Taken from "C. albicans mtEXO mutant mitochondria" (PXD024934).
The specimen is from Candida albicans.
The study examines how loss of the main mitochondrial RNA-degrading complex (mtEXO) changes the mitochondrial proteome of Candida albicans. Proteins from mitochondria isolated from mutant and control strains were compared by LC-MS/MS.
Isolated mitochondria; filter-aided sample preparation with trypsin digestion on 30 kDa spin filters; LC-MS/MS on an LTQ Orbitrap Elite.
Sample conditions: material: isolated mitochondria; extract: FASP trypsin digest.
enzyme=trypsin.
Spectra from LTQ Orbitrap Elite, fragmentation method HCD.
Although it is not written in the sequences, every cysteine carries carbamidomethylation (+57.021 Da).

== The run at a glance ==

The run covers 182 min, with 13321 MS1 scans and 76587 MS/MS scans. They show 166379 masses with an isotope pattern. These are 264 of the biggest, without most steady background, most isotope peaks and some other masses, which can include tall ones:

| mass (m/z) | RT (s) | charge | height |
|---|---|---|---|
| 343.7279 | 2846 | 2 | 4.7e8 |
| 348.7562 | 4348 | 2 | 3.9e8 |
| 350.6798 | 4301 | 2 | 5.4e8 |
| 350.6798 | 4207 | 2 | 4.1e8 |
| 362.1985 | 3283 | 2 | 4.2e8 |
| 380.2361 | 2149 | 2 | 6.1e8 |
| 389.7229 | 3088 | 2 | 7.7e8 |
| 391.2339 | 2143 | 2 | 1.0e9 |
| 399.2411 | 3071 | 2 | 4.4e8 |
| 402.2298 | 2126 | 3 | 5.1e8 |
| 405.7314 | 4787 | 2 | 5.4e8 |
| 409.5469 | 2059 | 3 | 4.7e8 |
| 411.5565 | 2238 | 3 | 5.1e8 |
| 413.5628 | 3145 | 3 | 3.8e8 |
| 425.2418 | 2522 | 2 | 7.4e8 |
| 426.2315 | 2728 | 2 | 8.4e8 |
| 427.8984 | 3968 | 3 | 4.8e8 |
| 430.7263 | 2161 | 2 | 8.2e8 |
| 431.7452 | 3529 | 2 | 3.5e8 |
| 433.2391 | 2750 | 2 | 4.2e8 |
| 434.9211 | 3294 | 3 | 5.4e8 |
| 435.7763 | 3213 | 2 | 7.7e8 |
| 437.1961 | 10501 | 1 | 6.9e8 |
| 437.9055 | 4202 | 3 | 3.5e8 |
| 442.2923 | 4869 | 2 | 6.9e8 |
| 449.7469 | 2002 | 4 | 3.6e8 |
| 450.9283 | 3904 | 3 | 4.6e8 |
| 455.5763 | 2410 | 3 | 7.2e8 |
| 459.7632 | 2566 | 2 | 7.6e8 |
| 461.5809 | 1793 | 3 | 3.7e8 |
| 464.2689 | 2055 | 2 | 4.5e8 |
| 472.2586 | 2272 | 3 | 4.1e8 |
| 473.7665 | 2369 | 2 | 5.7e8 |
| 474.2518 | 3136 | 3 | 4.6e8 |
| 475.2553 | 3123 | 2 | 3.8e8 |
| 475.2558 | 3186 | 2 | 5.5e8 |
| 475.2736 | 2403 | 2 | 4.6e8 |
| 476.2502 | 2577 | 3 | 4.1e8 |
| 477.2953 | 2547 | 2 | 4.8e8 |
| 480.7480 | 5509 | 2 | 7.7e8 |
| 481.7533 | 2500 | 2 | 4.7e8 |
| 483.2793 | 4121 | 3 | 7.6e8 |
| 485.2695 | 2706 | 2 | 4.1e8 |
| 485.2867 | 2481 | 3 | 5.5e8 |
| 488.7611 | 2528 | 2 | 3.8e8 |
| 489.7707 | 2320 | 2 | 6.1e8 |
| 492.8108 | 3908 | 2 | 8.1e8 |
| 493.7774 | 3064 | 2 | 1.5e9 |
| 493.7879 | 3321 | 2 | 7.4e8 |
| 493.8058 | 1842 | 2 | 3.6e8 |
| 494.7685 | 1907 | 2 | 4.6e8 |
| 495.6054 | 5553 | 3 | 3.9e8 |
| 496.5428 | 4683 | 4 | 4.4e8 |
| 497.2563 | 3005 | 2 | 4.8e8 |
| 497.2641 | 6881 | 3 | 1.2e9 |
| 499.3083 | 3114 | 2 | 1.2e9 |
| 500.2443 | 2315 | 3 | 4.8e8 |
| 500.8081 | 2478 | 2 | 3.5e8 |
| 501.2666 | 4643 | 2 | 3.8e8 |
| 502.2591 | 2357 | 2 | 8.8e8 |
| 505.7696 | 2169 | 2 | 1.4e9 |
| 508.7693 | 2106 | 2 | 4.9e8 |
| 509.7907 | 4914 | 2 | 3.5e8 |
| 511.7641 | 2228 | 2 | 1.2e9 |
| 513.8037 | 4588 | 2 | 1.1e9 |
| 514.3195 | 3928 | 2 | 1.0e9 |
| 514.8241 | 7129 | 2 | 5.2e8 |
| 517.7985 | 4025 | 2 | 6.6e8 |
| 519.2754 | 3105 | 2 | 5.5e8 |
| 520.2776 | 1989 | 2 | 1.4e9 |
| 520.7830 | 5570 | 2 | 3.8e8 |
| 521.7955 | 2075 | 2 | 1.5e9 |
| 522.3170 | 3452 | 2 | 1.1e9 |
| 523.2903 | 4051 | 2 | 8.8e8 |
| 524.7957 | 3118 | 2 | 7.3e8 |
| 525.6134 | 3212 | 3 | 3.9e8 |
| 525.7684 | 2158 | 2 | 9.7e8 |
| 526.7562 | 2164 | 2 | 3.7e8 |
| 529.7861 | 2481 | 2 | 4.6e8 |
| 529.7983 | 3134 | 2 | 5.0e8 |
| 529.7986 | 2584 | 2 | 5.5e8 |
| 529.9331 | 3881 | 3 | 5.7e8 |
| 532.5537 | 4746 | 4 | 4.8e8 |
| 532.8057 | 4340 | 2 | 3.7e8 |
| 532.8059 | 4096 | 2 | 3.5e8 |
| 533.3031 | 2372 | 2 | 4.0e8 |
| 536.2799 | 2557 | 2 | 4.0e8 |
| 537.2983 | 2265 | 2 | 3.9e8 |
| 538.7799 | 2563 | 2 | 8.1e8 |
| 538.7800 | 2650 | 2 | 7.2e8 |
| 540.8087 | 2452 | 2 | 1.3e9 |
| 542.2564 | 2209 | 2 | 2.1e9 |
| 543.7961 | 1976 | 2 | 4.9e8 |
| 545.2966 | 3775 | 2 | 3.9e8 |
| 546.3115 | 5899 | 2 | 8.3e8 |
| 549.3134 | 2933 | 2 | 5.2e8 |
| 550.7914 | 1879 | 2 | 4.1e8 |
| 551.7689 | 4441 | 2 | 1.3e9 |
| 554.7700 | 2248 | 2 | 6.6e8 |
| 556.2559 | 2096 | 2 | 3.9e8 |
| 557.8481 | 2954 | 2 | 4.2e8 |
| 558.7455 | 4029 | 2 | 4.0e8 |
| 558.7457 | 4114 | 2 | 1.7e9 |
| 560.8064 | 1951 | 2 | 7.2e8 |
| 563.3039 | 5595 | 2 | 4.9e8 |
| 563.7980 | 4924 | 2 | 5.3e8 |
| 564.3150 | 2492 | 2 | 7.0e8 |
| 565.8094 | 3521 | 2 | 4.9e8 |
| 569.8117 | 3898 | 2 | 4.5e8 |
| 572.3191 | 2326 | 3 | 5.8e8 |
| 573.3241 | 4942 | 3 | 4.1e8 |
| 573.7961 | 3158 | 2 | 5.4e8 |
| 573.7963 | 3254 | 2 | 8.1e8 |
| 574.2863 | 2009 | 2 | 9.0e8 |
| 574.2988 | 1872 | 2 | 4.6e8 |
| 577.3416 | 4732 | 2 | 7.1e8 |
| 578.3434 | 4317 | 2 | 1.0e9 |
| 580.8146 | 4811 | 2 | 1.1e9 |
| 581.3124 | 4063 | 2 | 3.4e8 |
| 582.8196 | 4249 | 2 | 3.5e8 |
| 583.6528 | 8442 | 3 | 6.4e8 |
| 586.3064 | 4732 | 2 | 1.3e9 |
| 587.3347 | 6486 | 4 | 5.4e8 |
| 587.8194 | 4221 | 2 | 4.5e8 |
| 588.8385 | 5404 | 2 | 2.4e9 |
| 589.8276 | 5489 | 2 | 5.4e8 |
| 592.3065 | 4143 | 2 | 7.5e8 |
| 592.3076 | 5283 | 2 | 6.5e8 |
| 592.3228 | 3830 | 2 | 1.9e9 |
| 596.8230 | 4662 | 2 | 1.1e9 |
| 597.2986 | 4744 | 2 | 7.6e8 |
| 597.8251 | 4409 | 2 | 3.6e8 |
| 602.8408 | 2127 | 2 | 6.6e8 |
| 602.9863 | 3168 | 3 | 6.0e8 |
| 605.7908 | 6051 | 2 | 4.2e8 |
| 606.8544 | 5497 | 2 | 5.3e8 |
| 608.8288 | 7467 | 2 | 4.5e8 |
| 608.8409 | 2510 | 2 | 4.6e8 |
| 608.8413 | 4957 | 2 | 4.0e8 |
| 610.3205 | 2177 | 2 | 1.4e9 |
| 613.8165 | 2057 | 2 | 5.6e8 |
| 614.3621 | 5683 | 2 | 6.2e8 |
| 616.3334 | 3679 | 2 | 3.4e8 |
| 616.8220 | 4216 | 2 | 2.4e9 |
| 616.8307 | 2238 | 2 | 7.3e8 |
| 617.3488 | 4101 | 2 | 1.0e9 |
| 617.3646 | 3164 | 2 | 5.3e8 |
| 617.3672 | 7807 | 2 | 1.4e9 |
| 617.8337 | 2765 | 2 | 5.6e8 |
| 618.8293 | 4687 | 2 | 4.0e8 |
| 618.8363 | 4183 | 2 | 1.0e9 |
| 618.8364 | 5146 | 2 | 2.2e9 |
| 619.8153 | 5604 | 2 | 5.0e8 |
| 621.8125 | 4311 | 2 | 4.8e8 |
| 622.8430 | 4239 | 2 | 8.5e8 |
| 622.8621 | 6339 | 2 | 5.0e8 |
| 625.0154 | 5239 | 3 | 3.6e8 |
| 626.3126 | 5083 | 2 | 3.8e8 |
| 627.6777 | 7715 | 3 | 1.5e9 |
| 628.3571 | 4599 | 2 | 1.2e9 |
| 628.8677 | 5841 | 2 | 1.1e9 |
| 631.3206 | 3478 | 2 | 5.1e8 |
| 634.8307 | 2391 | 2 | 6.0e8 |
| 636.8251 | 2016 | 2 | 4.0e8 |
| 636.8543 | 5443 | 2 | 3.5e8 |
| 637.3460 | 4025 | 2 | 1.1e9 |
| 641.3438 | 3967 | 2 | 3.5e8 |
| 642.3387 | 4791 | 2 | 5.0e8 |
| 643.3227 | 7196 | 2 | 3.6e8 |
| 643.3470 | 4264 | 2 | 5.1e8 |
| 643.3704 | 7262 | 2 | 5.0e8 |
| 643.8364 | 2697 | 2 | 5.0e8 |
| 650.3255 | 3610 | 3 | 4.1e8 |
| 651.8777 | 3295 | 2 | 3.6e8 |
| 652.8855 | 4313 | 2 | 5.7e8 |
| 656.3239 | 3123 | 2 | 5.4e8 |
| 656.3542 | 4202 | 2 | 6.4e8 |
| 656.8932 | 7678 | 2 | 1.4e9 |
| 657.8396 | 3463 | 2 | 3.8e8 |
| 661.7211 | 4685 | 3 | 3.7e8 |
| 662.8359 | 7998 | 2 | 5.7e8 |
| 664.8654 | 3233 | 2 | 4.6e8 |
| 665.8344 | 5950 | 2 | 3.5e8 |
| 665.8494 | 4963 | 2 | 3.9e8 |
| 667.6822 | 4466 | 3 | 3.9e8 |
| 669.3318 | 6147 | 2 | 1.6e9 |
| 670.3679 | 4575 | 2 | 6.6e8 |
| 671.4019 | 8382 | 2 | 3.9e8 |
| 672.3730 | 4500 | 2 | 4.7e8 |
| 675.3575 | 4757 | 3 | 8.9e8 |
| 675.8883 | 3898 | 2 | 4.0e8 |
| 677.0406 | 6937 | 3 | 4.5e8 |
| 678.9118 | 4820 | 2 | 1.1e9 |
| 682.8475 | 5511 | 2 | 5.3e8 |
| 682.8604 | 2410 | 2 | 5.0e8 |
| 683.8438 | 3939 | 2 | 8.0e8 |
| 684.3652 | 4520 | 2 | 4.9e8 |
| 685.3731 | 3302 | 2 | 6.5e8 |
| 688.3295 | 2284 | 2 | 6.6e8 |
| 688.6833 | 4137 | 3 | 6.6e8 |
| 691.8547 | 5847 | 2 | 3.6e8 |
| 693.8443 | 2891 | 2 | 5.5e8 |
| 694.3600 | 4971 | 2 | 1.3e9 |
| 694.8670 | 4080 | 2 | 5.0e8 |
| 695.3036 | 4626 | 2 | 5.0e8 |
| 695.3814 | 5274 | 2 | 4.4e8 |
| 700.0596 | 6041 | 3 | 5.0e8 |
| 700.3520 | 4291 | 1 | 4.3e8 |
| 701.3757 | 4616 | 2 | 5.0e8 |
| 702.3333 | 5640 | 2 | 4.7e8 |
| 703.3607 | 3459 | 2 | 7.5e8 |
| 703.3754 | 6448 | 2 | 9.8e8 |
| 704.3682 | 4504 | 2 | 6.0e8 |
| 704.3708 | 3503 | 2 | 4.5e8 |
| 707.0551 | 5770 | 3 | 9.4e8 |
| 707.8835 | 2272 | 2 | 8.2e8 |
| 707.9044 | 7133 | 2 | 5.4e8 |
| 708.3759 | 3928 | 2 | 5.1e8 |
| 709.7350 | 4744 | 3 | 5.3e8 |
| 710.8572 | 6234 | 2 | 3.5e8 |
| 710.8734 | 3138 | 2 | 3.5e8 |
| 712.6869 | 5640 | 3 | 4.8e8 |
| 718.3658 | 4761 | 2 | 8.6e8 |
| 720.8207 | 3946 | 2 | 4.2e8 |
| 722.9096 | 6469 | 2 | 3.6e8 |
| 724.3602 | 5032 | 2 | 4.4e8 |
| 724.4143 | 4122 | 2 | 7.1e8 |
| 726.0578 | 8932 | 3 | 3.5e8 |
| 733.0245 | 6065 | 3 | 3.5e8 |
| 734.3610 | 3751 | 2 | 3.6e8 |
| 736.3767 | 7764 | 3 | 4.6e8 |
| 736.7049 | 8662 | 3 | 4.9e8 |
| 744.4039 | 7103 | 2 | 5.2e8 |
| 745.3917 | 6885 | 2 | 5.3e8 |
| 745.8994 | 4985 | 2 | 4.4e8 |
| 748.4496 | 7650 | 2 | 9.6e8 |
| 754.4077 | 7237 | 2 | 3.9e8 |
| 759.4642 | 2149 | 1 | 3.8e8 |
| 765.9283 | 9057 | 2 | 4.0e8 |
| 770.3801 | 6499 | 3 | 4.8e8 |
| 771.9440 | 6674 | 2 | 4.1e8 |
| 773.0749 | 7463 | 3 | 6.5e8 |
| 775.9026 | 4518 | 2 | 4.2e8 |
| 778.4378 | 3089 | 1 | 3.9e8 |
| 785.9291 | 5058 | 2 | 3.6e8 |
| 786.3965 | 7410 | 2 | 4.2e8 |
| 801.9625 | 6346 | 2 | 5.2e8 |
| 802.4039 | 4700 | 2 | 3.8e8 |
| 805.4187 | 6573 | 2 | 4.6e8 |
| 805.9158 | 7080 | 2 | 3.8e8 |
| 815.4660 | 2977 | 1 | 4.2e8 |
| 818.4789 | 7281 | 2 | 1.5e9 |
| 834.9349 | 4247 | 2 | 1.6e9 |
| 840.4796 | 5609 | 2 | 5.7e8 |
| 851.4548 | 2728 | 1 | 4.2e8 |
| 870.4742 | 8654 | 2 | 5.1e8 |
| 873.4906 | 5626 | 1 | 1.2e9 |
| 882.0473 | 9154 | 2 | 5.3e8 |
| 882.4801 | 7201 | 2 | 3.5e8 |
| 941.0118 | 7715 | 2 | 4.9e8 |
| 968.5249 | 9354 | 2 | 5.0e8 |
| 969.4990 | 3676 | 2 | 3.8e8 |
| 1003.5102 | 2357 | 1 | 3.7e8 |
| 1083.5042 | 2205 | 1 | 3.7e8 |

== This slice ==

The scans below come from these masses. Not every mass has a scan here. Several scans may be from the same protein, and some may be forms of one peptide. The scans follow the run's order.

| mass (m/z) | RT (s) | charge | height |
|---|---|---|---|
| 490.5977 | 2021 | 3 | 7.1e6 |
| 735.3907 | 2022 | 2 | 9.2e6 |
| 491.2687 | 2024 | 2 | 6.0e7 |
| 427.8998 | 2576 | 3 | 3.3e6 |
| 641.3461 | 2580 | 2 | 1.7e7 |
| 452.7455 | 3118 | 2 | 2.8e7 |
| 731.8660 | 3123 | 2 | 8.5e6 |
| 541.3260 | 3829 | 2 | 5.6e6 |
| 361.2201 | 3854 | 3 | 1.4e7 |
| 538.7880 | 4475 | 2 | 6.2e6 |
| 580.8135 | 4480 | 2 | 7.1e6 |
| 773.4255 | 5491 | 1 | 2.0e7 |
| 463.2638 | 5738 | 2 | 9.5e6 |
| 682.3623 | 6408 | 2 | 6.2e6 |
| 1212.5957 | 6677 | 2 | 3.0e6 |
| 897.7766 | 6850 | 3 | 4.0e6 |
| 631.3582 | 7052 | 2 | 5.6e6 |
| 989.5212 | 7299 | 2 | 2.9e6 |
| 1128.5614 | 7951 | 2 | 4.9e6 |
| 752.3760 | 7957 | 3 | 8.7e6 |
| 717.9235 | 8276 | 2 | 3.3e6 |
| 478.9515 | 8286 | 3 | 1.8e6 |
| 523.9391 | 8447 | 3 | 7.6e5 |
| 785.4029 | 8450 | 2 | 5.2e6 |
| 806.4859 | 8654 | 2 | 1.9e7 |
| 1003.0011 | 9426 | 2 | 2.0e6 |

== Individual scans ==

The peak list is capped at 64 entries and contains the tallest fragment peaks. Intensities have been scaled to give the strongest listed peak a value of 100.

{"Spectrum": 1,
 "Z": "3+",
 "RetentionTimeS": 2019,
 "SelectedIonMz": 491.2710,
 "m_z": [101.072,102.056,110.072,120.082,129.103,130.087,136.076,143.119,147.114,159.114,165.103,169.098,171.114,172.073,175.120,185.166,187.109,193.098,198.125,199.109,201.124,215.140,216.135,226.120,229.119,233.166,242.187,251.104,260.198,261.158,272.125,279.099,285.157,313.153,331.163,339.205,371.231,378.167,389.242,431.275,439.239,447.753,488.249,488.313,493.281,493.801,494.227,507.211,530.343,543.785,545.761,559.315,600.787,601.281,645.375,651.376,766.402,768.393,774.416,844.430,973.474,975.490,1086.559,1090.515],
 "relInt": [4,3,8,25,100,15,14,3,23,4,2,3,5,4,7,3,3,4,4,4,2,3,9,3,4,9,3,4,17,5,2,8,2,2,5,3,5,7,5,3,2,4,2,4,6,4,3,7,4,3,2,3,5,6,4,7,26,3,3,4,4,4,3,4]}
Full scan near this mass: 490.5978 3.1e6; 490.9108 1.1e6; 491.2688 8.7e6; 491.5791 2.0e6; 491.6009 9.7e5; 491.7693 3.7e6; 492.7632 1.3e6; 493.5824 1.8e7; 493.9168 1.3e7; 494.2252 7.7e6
ID: VN(deam)GIIETNRPDNK with an M+1 precursor (low, 45%); VNGIIETNRPDNK with an M+2 precursor (very low, 20%)
The 1 Da shift has two readings: isotope or deamidation.
Source protein: Proteasome regulatory particle lid subunit (RPN7, A0A1D8PTV0), if the peptide is right
Ions assigned, assuming the first:
102.056	E immonium
129.103	y1-18
130.087	y1-17
147.114	y1
187.109	a2
261.158	y2
272.125	b3
543.785	y9^2
844.430	y7
973.474	y8
1086.559	y9

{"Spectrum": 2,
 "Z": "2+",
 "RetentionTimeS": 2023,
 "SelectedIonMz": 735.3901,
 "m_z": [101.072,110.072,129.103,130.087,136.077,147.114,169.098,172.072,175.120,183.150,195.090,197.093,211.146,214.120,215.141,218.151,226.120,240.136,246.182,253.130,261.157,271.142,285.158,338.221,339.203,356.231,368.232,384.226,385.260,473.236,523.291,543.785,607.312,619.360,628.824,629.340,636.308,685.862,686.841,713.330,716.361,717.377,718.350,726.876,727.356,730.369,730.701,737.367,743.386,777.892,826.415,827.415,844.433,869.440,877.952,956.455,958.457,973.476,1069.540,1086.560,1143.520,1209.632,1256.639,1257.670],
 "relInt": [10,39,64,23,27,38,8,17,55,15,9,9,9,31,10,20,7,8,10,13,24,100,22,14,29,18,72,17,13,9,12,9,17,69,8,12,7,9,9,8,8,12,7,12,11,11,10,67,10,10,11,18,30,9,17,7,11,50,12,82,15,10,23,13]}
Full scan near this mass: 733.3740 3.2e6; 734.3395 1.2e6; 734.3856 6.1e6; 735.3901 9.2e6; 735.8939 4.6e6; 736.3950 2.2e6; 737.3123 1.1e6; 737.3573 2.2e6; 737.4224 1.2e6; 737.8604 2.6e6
ID: VNGIIETNRPDNK (very high, 99%)
Source protein: Proteasome regulatory particle lid subunit (RPN7, A0A1D8PTV0)
Ions assigned:
129.103	y1-18
130.087	y1-17
147.114	y1
172.072	NG internal
197.093	b2-17
214.120	b2
253.130	b3-18
261.157	y2
271.142	b3
285.158	NGI internal
356.231	a4
384.226	b4
473.236	y4
543.785	y9^2
629.340	y5
685.862	y12^2
726.876	prec-17^2
743.386	y6
826.415	y7-18
844.433	y7
956.455	y8-17
973.476	y8
1069.540	y9-17
1086.560	y9
1209.632	b11

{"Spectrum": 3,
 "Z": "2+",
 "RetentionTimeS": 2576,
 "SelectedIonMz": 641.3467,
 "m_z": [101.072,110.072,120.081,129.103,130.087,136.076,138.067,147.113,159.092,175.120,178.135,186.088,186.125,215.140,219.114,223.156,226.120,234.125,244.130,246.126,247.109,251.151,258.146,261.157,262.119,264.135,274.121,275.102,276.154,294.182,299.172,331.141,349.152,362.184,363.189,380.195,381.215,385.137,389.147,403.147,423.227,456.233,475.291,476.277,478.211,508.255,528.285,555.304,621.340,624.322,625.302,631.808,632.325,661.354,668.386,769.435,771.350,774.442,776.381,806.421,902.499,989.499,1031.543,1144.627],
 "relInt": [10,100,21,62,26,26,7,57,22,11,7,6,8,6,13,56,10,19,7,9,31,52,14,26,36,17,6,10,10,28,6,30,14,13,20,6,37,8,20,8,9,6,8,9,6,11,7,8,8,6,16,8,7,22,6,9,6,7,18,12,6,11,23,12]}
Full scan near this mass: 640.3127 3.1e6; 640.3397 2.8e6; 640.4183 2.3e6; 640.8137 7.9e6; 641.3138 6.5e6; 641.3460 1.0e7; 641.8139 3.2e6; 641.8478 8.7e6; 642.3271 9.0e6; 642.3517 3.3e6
ID: HLEQIGQLSEK (very high, 99%)
Source protein: Proteasome regulatory particle lid subunit (RPN7, A0A1D8PTV0)
Ions assigned:
101.072	Q immonium
110.072	H immonium
129.103	y1-18
130.087	y1-17
147.113	y1
186.088	GQ internal
223.156	a2
251.151	b2
258.146	y2-18
276.154	y2
299.172	QIG internal
362.184	b3-18
363.189	y3
380.195	b3
476.277	y4
508.255	b4
621.340	b5
661.354	y6
774.442	y7
806.421	b7
902.499	y8
1031.543	y9
1144.627	y10

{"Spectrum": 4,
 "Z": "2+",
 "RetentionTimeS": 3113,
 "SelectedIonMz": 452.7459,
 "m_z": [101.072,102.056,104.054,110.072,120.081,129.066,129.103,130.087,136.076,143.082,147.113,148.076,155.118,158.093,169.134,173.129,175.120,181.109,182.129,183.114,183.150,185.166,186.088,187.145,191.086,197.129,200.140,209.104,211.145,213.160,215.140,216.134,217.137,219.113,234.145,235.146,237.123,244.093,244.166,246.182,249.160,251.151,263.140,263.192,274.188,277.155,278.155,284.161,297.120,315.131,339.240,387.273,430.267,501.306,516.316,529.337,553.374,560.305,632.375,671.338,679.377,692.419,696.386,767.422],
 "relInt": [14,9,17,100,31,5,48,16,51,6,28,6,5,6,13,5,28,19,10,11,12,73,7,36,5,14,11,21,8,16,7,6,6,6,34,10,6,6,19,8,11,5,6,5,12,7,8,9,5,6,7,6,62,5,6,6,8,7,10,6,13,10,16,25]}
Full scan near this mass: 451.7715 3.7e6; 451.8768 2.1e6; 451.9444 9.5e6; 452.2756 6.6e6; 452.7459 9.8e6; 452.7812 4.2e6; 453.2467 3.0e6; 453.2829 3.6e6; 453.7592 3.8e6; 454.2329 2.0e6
ID: HANFFLR (high, 85%)
Source protein: Proteasome regulatory particle lid subunit (RPN7, A0A1D8PTV0)
Ions assigned:
110.072	H immonium
120.081	F immonium
158.093	y1-17
175.120	y1
181.109	a2
209.104	b2
696.386	y5
767.422	y6

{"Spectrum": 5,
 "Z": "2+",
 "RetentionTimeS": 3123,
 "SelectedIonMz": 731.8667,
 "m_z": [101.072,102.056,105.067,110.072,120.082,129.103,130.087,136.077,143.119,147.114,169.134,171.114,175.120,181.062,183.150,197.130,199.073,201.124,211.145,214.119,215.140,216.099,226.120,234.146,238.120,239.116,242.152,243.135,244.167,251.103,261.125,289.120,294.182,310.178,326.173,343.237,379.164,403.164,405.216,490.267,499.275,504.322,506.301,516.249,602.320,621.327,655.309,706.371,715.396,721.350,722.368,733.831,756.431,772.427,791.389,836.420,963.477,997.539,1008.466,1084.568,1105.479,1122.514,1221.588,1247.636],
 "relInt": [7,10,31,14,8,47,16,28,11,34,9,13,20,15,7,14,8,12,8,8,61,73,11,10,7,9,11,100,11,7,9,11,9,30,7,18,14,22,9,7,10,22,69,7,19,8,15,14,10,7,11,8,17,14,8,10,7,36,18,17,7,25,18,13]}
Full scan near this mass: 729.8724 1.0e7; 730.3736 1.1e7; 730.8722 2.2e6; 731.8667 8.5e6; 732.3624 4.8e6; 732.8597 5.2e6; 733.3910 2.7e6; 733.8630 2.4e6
ID: SQYSPQGIGSDPVK (very high, 99%)
Source protein: Frp6p (FRP6, Q5A4K0)
Ions assigned:
101.072	Q immonium
129.103	y1-18
130.087	y1-17
136.077	Y immonium
147.114	y1
199.073	b2-17
216.099	b2
343.237	y3
379.164	b3
490.267	y10-18^2
499.275	y10^2
602.320	y6
715.396	y7
772.427	y8
997.539	y10
1084.568	y11
1247.636	y12
Further peaks fit a co-eluting peptide: IEVNGDNTDPVYK, 2+, precursor 732.36. Ions: b2 243.135, y2 310.178, y4 506.301, y5 621.327, y7 836.420, y9 1008.466, y10 1122.514, y11 1221.588

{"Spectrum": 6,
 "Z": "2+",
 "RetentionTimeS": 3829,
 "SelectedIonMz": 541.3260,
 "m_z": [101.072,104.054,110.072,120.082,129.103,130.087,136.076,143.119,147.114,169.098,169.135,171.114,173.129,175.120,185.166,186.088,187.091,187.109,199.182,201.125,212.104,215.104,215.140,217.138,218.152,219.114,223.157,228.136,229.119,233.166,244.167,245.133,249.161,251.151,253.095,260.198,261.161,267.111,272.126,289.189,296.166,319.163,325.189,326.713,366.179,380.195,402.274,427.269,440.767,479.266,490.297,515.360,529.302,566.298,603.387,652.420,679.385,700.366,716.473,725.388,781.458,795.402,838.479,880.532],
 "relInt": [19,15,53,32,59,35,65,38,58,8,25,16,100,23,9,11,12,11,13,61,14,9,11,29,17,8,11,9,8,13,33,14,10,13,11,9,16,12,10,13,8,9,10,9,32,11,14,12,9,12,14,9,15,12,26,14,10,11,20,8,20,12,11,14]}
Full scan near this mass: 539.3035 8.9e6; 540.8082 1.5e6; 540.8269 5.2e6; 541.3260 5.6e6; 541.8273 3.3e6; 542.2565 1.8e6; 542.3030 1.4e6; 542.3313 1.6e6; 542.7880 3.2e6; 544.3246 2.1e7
ID: SLVEHIIAAK with an M+1 precursor (high, 90%)
Source protein: Large ribosomal subunit protein eL19 (RPL19A, A0A1D8PK40)
Ions assigned:
110.072	H immonium
129.103	y1-18
130.087	y1-17
147.114	y1
173.129	a2
201.125	b2
218.152	y2
289.189	y3
326.713	y6^2
380.195	EHI internal
402.274	y4
440.767	y8^2
515.360	y5
566.298	b5
652.420	y6
679.385	b6
781.458	y7
880.532	y8
Further peaks fit a co-eluting peptide: IDHLLTLTR, 2+, precursor 541.32. Ions: y1 175.120, b2 229.119, b3 366.179, b4 479.266, y5 603.387, y6 716.473

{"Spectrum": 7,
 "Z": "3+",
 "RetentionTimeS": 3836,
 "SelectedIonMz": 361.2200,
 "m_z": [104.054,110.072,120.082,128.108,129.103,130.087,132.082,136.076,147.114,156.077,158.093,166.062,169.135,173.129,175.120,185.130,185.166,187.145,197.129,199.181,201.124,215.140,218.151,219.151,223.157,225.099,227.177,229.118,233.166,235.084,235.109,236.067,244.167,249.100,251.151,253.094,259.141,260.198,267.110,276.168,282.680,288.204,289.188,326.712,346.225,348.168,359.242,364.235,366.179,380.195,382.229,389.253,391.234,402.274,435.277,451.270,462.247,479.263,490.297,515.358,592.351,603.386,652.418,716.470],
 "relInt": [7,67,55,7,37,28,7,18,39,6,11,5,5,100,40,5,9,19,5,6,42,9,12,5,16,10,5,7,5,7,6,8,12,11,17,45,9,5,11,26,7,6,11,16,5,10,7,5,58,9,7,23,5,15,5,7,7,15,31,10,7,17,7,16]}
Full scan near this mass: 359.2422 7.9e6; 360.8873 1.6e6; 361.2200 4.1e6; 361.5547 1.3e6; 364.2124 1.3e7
ID: IDHLLTLTR (very high, 99%)
Source protein: Proteasome regulatory particle lid subunit (RPN7, A0A1D8PTV0)
Ions assigned:
110.072	H immonium
158.093	y1-17
175.120	y1
201.124	a2
229.118	b2
259.141	y2-17
276.168	y2
348.168	b3-18
364.235	HLL internal
366.179	b3
389.253	y3
451.270	a4
479.263	b4
490.297	y4
592.351	b5
603.386	y5
716.470	y6
Further peaks fit a co-eluting peptide: SLVEHIIAAK, 3+, precursor 360.89. Ions: y1 147.114, y2 218.151, y3 289.188, y4 402.274, y5 515.358, y6 652.418

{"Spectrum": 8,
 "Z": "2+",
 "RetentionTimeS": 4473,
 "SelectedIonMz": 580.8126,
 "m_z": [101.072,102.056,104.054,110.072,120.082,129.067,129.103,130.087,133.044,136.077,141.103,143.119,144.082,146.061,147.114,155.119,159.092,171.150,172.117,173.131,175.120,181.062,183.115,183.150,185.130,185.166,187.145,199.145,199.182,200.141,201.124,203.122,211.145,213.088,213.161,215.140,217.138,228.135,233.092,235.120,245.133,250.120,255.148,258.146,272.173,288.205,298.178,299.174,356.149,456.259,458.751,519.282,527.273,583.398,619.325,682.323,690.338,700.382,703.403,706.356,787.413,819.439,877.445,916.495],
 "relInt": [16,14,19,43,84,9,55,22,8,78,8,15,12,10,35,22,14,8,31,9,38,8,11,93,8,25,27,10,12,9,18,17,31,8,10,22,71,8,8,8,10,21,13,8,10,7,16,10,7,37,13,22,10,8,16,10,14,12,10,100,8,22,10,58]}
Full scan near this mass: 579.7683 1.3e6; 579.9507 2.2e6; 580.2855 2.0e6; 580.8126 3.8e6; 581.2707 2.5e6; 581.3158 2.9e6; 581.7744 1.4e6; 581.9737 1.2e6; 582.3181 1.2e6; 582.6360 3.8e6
ID: MIPISYPSPR (very high, 99%)
Source protein: Ubiquitin-protein ligase peroxin 2 (PEX2, Q59ZH3)
Ions assigned:
104.054	M immonium
136.077	Y immonium
175.120	y1
217.138	a2
245.133	b2
255.148	y2-17
272.173	y2
298.178	PIS internal
456.259	y4
458.751	y8^2
619.325	y5
706.356	y6
819.439	y7
916.495	y8

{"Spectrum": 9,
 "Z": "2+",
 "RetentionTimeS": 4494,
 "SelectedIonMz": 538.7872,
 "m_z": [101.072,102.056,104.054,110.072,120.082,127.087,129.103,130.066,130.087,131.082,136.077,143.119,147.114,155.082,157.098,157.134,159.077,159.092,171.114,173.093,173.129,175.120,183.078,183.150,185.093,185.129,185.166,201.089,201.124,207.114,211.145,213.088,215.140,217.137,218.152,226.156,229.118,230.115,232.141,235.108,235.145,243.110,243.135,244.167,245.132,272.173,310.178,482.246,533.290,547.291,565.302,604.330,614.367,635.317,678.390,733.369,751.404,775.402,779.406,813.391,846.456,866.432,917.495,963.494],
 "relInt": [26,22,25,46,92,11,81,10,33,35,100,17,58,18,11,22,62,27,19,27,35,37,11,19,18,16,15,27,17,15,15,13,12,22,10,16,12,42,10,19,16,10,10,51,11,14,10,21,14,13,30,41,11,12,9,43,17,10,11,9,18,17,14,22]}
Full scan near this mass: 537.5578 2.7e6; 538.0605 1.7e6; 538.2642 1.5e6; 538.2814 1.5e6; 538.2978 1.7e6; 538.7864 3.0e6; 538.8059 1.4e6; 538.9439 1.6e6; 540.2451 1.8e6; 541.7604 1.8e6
ID: IPDFQLSEK (very high, 99%)
Source protein: Proteasome regulatory particle lid subunit (RPN7, A0A1D8PTV0)
Ions assigned:
101.072	Q immonium
102.056	E immonium
120.082	F immonium
129.103	y1-18
130.087	y1-17
147.114	y1
183.150	a2
211.145	b2
482.246	y8^2
604.330	y5
751.404	y6
866.432	y7

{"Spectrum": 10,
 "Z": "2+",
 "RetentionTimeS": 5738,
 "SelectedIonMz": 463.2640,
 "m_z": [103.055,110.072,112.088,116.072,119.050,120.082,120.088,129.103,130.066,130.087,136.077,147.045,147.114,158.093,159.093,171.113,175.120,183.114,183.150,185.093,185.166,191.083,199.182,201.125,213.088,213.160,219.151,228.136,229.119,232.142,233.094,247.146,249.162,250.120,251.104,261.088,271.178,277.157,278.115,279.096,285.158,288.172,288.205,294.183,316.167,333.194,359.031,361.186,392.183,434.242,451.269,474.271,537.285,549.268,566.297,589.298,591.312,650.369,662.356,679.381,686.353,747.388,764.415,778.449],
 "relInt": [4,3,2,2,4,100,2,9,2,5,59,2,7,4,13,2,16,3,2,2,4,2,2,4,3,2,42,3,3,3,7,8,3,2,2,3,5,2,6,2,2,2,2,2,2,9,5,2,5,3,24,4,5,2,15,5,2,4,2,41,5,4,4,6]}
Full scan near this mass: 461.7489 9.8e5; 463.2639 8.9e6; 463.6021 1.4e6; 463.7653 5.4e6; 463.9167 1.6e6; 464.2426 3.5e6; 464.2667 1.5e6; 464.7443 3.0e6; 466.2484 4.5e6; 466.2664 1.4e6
ID: FVIDYLR (very high, 99%)
Source protein: ENTH domain-containing protein (CAALFM_C400590CA, A0A1D8PL36)
Ions assigned:
112.088	R-17 immonium
120.082	F immonium
136.077	Y immonium
158.093	y1-17
175.120	y1
185.166	VI-28 internal
201.125	ID-28 internal
213.160	VI internal
219.151	a2
229.119	ID internal
247.146	b2
249.162	YL-28 internal
271.178	y2-17
277.157	YL internal
288.205	y2
392.183	IDY internal
434.242	y3-17
451.269	y3
549.268	y4-17
566.297	y4
662.356	y5-17
679.381	y5
778.449	y6

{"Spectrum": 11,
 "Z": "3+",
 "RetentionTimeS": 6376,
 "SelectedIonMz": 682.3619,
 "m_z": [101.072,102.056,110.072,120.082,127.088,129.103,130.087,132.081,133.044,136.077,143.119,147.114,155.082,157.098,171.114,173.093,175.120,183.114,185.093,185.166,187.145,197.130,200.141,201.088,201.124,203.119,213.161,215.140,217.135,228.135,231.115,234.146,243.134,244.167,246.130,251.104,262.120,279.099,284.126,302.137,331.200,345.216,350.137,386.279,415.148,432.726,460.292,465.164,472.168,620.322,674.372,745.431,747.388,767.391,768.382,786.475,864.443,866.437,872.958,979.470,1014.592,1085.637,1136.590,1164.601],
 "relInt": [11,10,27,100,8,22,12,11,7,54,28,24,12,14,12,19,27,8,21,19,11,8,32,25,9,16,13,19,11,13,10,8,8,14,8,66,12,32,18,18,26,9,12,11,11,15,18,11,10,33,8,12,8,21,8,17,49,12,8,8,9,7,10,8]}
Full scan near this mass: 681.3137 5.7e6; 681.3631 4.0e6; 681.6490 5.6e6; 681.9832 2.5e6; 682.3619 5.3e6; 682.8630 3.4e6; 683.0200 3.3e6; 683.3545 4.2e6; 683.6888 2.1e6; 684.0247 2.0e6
ID: no peptide assigned

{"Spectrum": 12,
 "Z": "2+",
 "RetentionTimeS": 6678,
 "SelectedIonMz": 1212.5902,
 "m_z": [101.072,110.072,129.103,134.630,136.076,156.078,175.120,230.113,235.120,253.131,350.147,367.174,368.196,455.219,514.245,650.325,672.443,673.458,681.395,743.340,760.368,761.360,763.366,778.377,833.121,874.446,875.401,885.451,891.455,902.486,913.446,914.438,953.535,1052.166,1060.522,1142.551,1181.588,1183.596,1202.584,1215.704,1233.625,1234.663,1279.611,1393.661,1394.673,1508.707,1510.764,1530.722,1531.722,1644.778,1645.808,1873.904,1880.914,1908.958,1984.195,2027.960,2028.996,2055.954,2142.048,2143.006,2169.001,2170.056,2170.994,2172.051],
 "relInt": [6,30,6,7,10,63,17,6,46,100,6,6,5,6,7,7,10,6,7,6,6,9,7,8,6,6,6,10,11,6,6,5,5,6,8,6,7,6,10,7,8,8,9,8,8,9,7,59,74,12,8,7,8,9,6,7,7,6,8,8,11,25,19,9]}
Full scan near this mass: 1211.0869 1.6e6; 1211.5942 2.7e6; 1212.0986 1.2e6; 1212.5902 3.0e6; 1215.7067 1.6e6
ID: unknown

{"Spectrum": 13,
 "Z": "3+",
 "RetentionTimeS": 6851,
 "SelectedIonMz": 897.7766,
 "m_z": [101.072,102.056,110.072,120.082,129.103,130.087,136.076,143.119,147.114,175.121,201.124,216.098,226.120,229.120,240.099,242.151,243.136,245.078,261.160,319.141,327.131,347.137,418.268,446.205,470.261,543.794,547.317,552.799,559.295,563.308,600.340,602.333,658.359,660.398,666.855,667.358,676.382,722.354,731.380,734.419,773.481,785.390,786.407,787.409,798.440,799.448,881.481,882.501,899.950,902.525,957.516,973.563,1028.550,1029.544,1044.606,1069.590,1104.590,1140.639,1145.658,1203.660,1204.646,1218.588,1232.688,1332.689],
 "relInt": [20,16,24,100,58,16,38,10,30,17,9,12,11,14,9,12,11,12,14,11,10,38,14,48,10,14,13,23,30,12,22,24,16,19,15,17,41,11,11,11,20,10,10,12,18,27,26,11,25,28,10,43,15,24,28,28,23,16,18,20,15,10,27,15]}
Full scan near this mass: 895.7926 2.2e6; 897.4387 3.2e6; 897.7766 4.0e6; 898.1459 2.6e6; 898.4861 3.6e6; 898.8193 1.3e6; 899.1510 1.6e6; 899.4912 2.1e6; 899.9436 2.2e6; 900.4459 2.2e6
ID: KLESYLFFLDESSTQNSHSTLDK with an M+2 precursor (low, 60%); KLESYLFFLDESSTQN(deam)SHSTLDK with an M+1 precursor (very low, 20%)
The 1 Da shift has two readings: isotope or deamidation.
Source protein: Ubiquitin-protein ligase peroxin 2 (PEX2, Q59ZH3)
Ions assigned, assuming the first:
101.072	Q immonium
102.056	E immonium
110.072	H immonium
120.082	F immonium
129.103	y1-18
130.087	y1-17
136.076	Y immonium
147.114	y1
563.308	y5
734.419	b6
787.409	y7
881.481	b7
1028.550	b8

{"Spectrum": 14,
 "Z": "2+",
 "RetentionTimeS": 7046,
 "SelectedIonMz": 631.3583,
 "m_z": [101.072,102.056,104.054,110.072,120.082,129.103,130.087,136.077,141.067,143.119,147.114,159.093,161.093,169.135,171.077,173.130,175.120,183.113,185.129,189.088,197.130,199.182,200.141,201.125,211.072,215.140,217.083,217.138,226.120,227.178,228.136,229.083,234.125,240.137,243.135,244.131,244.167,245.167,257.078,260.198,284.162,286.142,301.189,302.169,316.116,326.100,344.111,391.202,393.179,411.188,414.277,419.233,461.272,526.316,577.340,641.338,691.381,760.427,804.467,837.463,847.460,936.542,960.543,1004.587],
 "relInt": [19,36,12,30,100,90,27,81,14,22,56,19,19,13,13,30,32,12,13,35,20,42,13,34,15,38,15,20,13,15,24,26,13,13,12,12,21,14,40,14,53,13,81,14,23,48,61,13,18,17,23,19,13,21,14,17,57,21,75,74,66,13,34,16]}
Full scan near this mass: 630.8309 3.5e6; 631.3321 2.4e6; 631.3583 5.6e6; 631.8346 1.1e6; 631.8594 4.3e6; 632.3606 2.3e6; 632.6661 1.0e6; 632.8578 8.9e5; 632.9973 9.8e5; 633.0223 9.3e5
ID: TSILSGLENSLK (very high, 99%)
Source protein: Ubiquitin-protein ligase peroxin 2 (PEX2, Q59ZH3)
Ions assigned:
102.056	E immonium
129.103	y1-18
130.087	y1-17
147.114	y1
161.093	a2
171.077	b2-18
189.088	b2
260.198	y2
284.162	b3-18
302.169	b3
461.272	y4
760.427	y7
847.460	y8
960.543	y9

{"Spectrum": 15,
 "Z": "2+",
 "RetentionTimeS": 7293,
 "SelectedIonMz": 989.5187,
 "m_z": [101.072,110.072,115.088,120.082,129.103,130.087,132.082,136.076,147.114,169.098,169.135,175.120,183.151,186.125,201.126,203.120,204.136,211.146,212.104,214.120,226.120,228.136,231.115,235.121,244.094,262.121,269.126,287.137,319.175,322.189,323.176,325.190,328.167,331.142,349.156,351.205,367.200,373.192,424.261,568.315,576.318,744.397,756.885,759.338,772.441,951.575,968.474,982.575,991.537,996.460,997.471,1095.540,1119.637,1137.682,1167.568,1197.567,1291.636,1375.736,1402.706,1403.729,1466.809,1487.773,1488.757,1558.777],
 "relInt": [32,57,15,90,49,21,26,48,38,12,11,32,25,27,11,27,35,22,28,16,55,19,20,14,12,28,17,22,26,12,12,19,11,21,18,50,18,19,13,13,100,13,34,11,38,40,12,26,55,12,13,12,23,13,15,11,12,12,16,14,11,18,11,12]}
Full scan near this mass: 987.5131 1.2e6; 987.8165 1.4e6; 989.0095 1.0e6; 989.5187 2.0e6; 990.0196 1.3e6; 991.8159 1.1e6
ID: FNSYFTVHPLPVPQFGK (very high, 99%)
Source protein: Frp6p (FRP6, Q5A4K0)
Ions assigned:
101.072	Q immonium
110.072	H immonium
120.082	F immonium
129.103	y1-18
130.087	y1-17
136.076	Y immonium
147.114	y1
183.151	PL-28 internal
186.125	y2-18
201.126	TV internal
204.136	y2
211.146	PL internal
226.120	PQ internal
235.121	HP internal
262.121	b2
325.190	VPQ internal
331.142	b3-18
349.156	b3
351.205	y3
373.192	PQF internal
576.318	y5
772.441	y7
968.474	a8
982.575	y9
996.460	b8
997.471	b8 13C
1119.637	y10
1402.706	b12
1466.809	y13

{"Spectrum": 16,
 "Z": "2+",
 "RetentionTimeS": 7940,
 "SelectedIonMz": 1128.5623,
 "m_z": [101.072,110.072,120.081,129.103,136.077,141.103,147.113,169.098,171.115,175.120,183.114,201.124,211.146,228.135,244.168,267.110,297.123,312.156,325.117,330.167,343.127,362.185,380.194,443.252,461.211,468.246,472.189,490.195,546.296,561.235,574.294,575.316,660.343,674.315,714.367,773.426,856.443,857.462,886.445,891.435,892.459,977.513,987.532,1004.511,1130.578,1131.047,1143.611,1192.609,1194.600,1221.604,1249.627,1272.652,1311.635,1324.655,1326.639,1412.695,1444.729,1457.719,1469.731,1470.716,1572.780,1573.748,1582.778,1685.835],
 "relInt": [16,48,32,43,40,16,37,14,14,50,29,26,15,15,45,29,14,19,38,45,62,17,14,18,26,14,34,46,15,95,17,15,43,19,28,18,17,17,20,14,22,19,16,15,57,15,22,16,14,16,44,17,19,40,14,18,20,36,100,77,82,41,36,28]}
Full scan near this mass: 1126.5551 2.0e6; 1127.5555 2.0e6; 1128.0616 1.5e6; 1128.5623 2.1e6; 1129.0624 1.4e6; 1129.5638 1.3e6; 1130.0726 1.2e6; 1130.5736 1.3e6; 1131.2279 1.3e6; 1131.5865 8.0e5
ID: HELMTAFLGTFNPGYAPYPK with an M+2 precursor (moderate, 80%)
Source protein: Frp6p (FRP6, Q5A4K0), if the peptide is right
Ions assigned:
110.072	H immonium
120.081	F immonium
129.103	y1-18
136.077	Y immonium
147.113	y1
244.168	y2
267.110	b2
362.185	b3-18
380.194	b3
575.316	y5
892.459	y8
1311.635	y12

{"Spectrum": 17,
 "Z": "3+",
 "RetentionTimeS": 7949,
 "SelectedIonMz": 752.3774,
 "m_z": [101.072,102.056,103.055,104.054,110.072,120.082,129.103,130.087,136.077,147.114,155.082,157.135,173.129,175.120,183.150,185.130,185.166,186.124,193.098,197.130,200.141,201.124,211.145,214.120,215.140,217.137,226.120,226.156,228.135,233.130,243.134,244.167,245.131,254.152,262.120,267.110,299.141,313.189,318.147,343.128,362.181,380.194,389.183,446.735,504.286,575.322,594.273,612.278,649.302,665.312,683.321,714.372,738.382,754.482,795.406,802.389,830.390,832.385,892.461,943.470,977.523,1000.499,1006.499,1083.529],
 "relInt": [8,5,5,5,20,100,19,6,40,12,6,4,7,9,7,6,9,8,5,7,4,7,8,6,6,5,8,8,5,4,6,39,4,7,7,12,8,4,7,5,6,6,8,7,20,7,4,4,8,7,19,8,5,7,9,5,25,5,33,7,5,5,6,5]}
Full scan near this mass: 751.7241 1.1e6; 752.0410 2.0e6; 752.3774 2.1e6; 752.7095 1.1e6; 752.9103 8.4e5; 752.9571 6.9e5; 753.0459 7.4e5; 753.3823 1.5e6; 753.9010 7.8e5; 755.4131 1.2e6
ID: HELMTAFLGTFNPGYAPYPK with an M+1 precursor (very high, 99%)
Source protein: Frp6p (FRP6, Q5A4K0)
Ions assigned:
102.056	E immonium
104.054	M immonium
110.072	H immonium
120.082	F immonium
129.103	y1-18
130.087	y1-17
136.077	Y immonium
147.114	y1
155.082	PG internal
215.140	EL-28 internal
217.137	LM-28 internal
226.156	y2-18
243.134	EL internal
244.167	y2
245.131	LM internal
262.120	FN internal
267.110	b2
318.147	PGY internal
362.181	b3-18
380.194	b3
389.183	PGYA internal
446.735	y8^2
504.286	y4
575.322	y5
594.273	b5-18
612.278	b5
649.302	PGYAPY internal
665.312	b6-18
683.321	b6
738.382	y6
795.406	y7
830.390	b7
892.461	y8
943.470	b8
1000.499	b9
1006.499	y9
1083.529	b10-18

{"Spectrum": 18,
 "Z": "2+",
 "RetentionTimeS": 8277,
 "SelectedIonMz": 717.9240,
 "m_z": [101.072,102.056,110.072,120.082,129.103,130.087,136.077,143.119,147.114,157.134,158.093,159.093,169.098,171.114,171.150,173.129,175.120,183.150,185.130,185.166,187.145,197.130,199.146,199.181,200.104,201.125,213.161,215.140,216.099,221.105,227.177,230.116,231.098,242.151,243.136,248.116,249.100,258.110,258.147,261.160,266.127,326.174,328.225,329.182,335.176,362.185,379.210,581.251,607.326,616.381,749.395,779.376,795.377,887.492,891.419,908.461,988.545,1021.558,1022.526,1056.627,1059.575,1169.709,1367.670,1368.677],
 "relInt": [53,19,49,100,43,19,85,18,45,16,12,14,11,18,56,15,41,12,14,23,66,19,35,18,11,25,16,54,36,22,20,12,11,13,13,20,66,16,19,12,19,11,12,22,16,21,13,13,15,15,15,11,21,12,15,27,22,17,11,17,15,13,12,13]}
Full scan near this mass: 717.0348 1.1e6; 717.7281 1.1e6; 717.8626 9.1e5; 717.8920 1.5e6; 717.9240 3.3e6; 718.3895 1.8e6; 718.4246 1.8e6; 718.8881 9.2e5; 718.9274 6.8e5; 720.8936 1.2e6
ID: QHIIEEILQAIK (high, 90%)
Source protein: Proteasome regulatory particle lid subunit (RPN7, A0A1D8PTV0)
Ions assigned:
101.072	a1
102.056	E immonium
110.072	H immonium
129.103	y1-18
130.087	y1-17
147.114	y1
248.116	b2-18
249.100	b2-17
266.127	b2
362.185	b3-17
379.210	b3
1056.627	y9
1169.709	y10

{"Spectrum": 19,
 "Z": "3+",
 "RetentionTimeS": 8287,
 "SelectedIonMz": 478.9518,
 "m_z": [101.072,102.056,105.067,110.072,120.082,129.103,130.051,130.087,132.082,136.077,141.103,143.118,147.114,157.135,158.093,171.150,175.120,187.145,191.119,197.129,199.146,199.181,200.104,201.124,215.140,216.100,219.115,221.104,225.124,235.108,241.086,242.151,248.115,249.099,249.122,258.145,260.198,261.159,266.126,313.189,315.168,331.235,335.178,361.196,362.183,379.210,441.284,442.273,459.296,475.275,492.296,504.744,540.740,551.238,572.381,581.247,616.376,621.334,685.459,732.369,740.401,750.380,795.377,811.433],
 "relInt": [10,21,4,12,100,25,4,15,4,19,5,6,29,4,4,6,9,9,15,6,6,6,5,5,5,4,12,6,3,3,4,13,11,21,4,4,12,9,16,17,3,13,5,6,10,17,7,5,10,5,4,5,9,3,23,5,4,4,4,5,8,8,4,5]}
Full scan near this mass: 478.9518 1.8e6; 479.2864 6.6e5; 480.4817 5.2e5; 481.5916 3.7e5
Same neutral mass as scan 18, at another charge and at about the same time. The peaks in common include that scan's b2, b3 and y1.
ID: QHIIEEILQAIK (very high, 99%)
Source protein: Proteasome regulatory particle lid subunit (RPN7, A0A1D8PTV0)
Ions assigned:
101.072	a1
102.056	E immonium
110.072	H immonium
129.103	y1-18
130.087	y1-17
147.114	y1
248.115	b2-18
249.099	b2-17
260.198	y2
266.126	b2
313.189	LQA internal
331.235	y3
361.196	b3-18
362.183	b3-17
379.210	b3
441.284	y4-18
442.273	y4-17
459.296	y4
492.296	b4
572.381	y5
621.334	b5
685.459	y6
732.369	b6-18
750.380	b6

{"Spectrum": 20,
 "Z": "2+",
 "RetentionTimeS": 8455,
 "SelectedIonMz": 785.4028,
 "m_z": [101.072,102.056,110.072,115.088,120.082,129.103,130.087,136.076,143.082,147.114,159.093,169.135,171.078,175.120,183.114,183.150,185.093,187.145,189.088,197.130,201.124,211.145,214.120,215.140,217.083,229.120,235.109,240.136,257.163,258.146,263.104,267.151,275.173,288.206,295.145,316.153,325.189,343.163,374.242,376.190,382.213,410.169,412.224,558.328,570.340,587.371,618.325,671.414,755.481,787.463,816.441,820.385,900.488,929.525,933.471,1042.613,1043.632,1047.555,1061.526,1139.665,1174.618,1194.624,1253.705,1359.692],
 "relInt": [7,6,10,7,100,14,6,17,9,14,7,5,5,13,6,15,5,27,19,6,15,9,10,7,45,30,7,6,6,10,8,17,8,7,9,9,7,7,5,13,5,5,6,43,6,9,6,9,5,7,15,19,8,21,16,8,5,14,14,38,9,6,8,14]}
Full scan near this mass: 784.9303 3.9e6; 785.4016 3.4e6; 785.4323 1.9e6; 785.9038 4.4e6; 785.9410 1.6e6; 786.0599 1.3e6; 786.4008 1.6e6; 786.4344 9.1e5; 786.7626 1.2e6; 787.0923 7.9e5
ID: IDFFFNDLPSVQK (very high, 99%)
Source protein: Proteasome regulatory particle lid subunit (RPN7, A0A1D8PTV0)
Ions assigned:
101.072	Q immonium
120.082	F immonium
129.103	y1-18
130.087	y1-17
147.114	y1
201.124	a2
229.120	b2
257.163	y2-18
258.146	y2-17
275.173	y2
343.163	NDL internal
374.242	y3
376.190	b3
412.224	PSVQ internal
558.328	y5
671.414	y6
900.488	y8
1047.555	y9
1194.624	y10
Further peaks fit a co-eluting peptide: SEVNPIINDLWLR, 2+, precursor 784.93. Ions: y1 175.120, b2 217.083, y2 288.206, b3 316.153, y4 587.371, y6 816.441, y7 929.525, y8 1042.613, y9 1139.665, y10 1253.705

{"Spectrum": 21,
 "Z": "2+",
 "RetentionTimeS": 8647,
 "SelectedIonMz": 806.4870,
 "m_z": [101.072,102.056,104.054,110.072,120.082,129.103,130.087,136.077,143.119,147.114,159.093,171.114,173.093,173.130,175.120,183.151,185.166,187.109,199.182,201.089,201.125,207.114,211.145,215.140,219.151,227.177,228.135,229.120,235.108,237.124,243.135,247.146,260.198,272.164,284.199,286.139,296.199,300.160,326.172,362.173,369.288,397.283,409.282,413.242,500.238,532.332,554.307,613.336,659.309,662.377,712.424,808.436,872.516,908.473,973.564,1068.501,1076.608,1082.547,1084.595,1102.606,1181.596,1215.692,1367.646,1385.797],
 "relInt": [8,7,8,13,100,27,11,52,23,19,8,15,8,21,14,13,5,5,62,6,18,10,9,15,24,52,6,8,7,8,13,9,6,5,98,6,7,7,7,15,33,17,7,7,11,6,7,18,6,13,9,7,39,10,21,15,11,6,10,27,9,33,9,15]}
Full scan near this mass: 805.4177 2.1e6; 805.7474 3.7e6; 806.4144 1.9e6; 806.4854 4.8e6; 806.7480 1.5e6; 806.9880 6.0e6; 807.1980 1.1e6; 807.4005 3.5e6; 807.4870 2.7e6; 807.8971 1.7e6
ID: ILGIIETPISSDLLK (very high, 99%)
Source protein: Ubiquitin-protein ligase peroxin 2 (PEX2, Q59ZH3)
Ions assigned:
102.056	E immonium
129.103	y1-18
130.087	y1-17
147.114	y1
199.182	a2
227.177	b2
260.198	y2
284.199	b3
369.288	a4
397.283	b4
413.242	GIIE internal
500.238	PISSD internal
662.377	y6
872.516	y8
973.564	y9
1084.595	y10-18
1102.606	y10
1215.692	y11
1385.797	y13
Further peaks fit a co-eluting peptide: FVDALCFNDLIMR, 2+, precursor 807.39. Ions: y1 175.120, b2 247.146, b3 362.173, y4 532.332, y7 908.473, y8 1068.501, y9 1181.596, y11 1367.646

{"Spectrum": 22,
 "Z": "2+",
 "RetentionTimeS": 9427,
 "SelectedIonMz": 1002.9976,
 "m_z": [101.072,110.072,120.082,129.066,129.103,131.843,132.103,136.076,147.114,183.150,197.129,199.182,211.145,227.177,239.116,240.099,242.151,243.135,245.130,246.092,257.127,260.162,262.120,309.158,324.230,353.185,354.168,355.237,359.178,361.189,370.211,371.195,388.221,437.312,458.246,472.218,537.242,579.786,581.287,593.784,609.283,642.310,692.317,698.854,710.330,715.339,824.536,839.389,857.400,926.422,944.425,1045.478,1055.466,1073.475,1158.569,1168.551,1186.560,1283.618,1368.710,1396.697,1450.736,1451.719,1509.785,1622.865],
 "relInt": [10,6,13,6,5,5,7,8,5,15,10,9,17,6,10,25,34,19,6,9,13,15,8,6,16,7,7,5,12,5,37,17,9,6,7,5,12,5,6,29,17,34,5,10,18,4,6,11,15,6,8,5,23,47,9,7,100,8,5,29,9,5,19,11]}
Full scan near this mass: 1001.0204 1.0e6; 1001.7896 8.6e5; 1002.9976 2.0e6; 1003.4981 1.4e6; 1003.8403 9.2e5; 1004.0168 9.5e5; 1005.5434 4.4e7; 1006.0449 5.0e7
ID: unidentified

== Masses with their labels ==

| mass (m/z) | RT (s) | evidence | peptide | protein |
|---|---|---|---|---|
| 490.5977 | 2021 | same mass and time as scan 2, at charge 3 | VNGIIETNRPDNK | RPN7 |
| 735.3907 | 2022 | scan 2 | VNGIIETNRPDNK | RPN7 |
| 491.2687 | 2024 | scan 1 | VN(deam)GIIETNRPDNK with an M+1 precursor (only a guess) | RPN7, if the peptide is right |
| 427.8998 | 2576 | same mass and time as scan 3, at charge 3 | HLEQIGQLSEK | RPN7 |
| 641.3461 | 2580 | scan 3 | HLEQIGQLSEK | RPN7 |
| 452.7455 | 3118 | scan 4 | HANFFLR | RPN7 |
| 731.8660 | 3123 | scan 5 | SQYSPQGIGSDPVK | FRP6 |
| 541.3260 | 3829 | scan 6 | SLVEHIIAAK with an M+1 precursor | RPL19A |
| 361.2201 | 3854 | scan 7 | IDHLLTLTR | RPN7 |
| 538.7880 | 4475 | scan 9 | IPDFQLSEK | RPN7 |
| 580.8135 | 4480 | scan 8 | MIPISYPSPR | PEX2 |
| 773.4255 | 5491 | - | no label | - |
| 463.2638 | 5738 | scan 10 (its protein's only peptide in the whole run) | FVIDYLR | ENTH domain-containing protein (A0A1D8PL36) (rests on one peptide) |
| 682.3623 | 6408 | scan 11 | no label | - |
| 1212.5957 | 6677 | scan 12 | no label | - |
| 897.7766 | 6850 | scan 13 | KLESYLFFLDESSTQNSHSTLDK with an M+2 precursor (uncertain) | PEX2 |
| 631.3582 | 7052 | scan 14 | TSILSGLENSLK | PEX2 |
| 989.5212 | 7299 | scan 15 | FNSYFTVHPLPVPQFGK | FRP6 |
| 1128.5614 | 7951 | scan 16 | HELMTAFLGTFNPGYAPYPK with an M+2 precursor (uncertain) | FRP6, if the peptide is right |
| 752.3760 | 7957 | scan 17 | HELMTAFLGTFNPGYAPYPK with an M+1 precursor | FRP6 |
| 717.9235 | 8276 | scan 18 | QHIIEEILQAIK | RPN7 |
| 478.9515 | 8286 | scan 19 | QHIIEEILQAIK | RPN7 |
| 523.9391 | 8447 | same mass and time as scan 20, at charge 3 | IDFFFNDLPSVQK | RPN7 |
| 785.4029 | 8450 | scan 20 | IDFFFNDLPSVQK | RPN7 |
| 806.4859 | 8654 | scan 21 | ILGIIETPISSDLLK | PEX2 |
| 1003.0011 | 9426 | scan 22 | no label | - |

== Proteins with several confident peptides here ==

- Scans 2, 3, 4, 7, 9, 18, 19 and 20: 7 peptides of Proteasome regulatory particle lid subunit (RPN7, A0A1D8PTV0). These scans cover residues 10-18, 33-44, 138-170, 295-301 and 354-366 of its 400 residues. Scan 1 may belong here too.
- Scans 5, 15 and 17: 3 peptides of Frp6p (FRP6, Q5A4K0). These scans cover residues 12-25, 47-66 and 245-261 of its 263 residues. Scan 16 may belong here too.
- Scans 8, 13, 14 and 21: 4 peptides of Ubiquitin-protein ligase peroxin 2 (PEX2, Q59ZH3). These scans cover residues 1-10, 110-132, 142-153 and 176-190 of its 420 residues.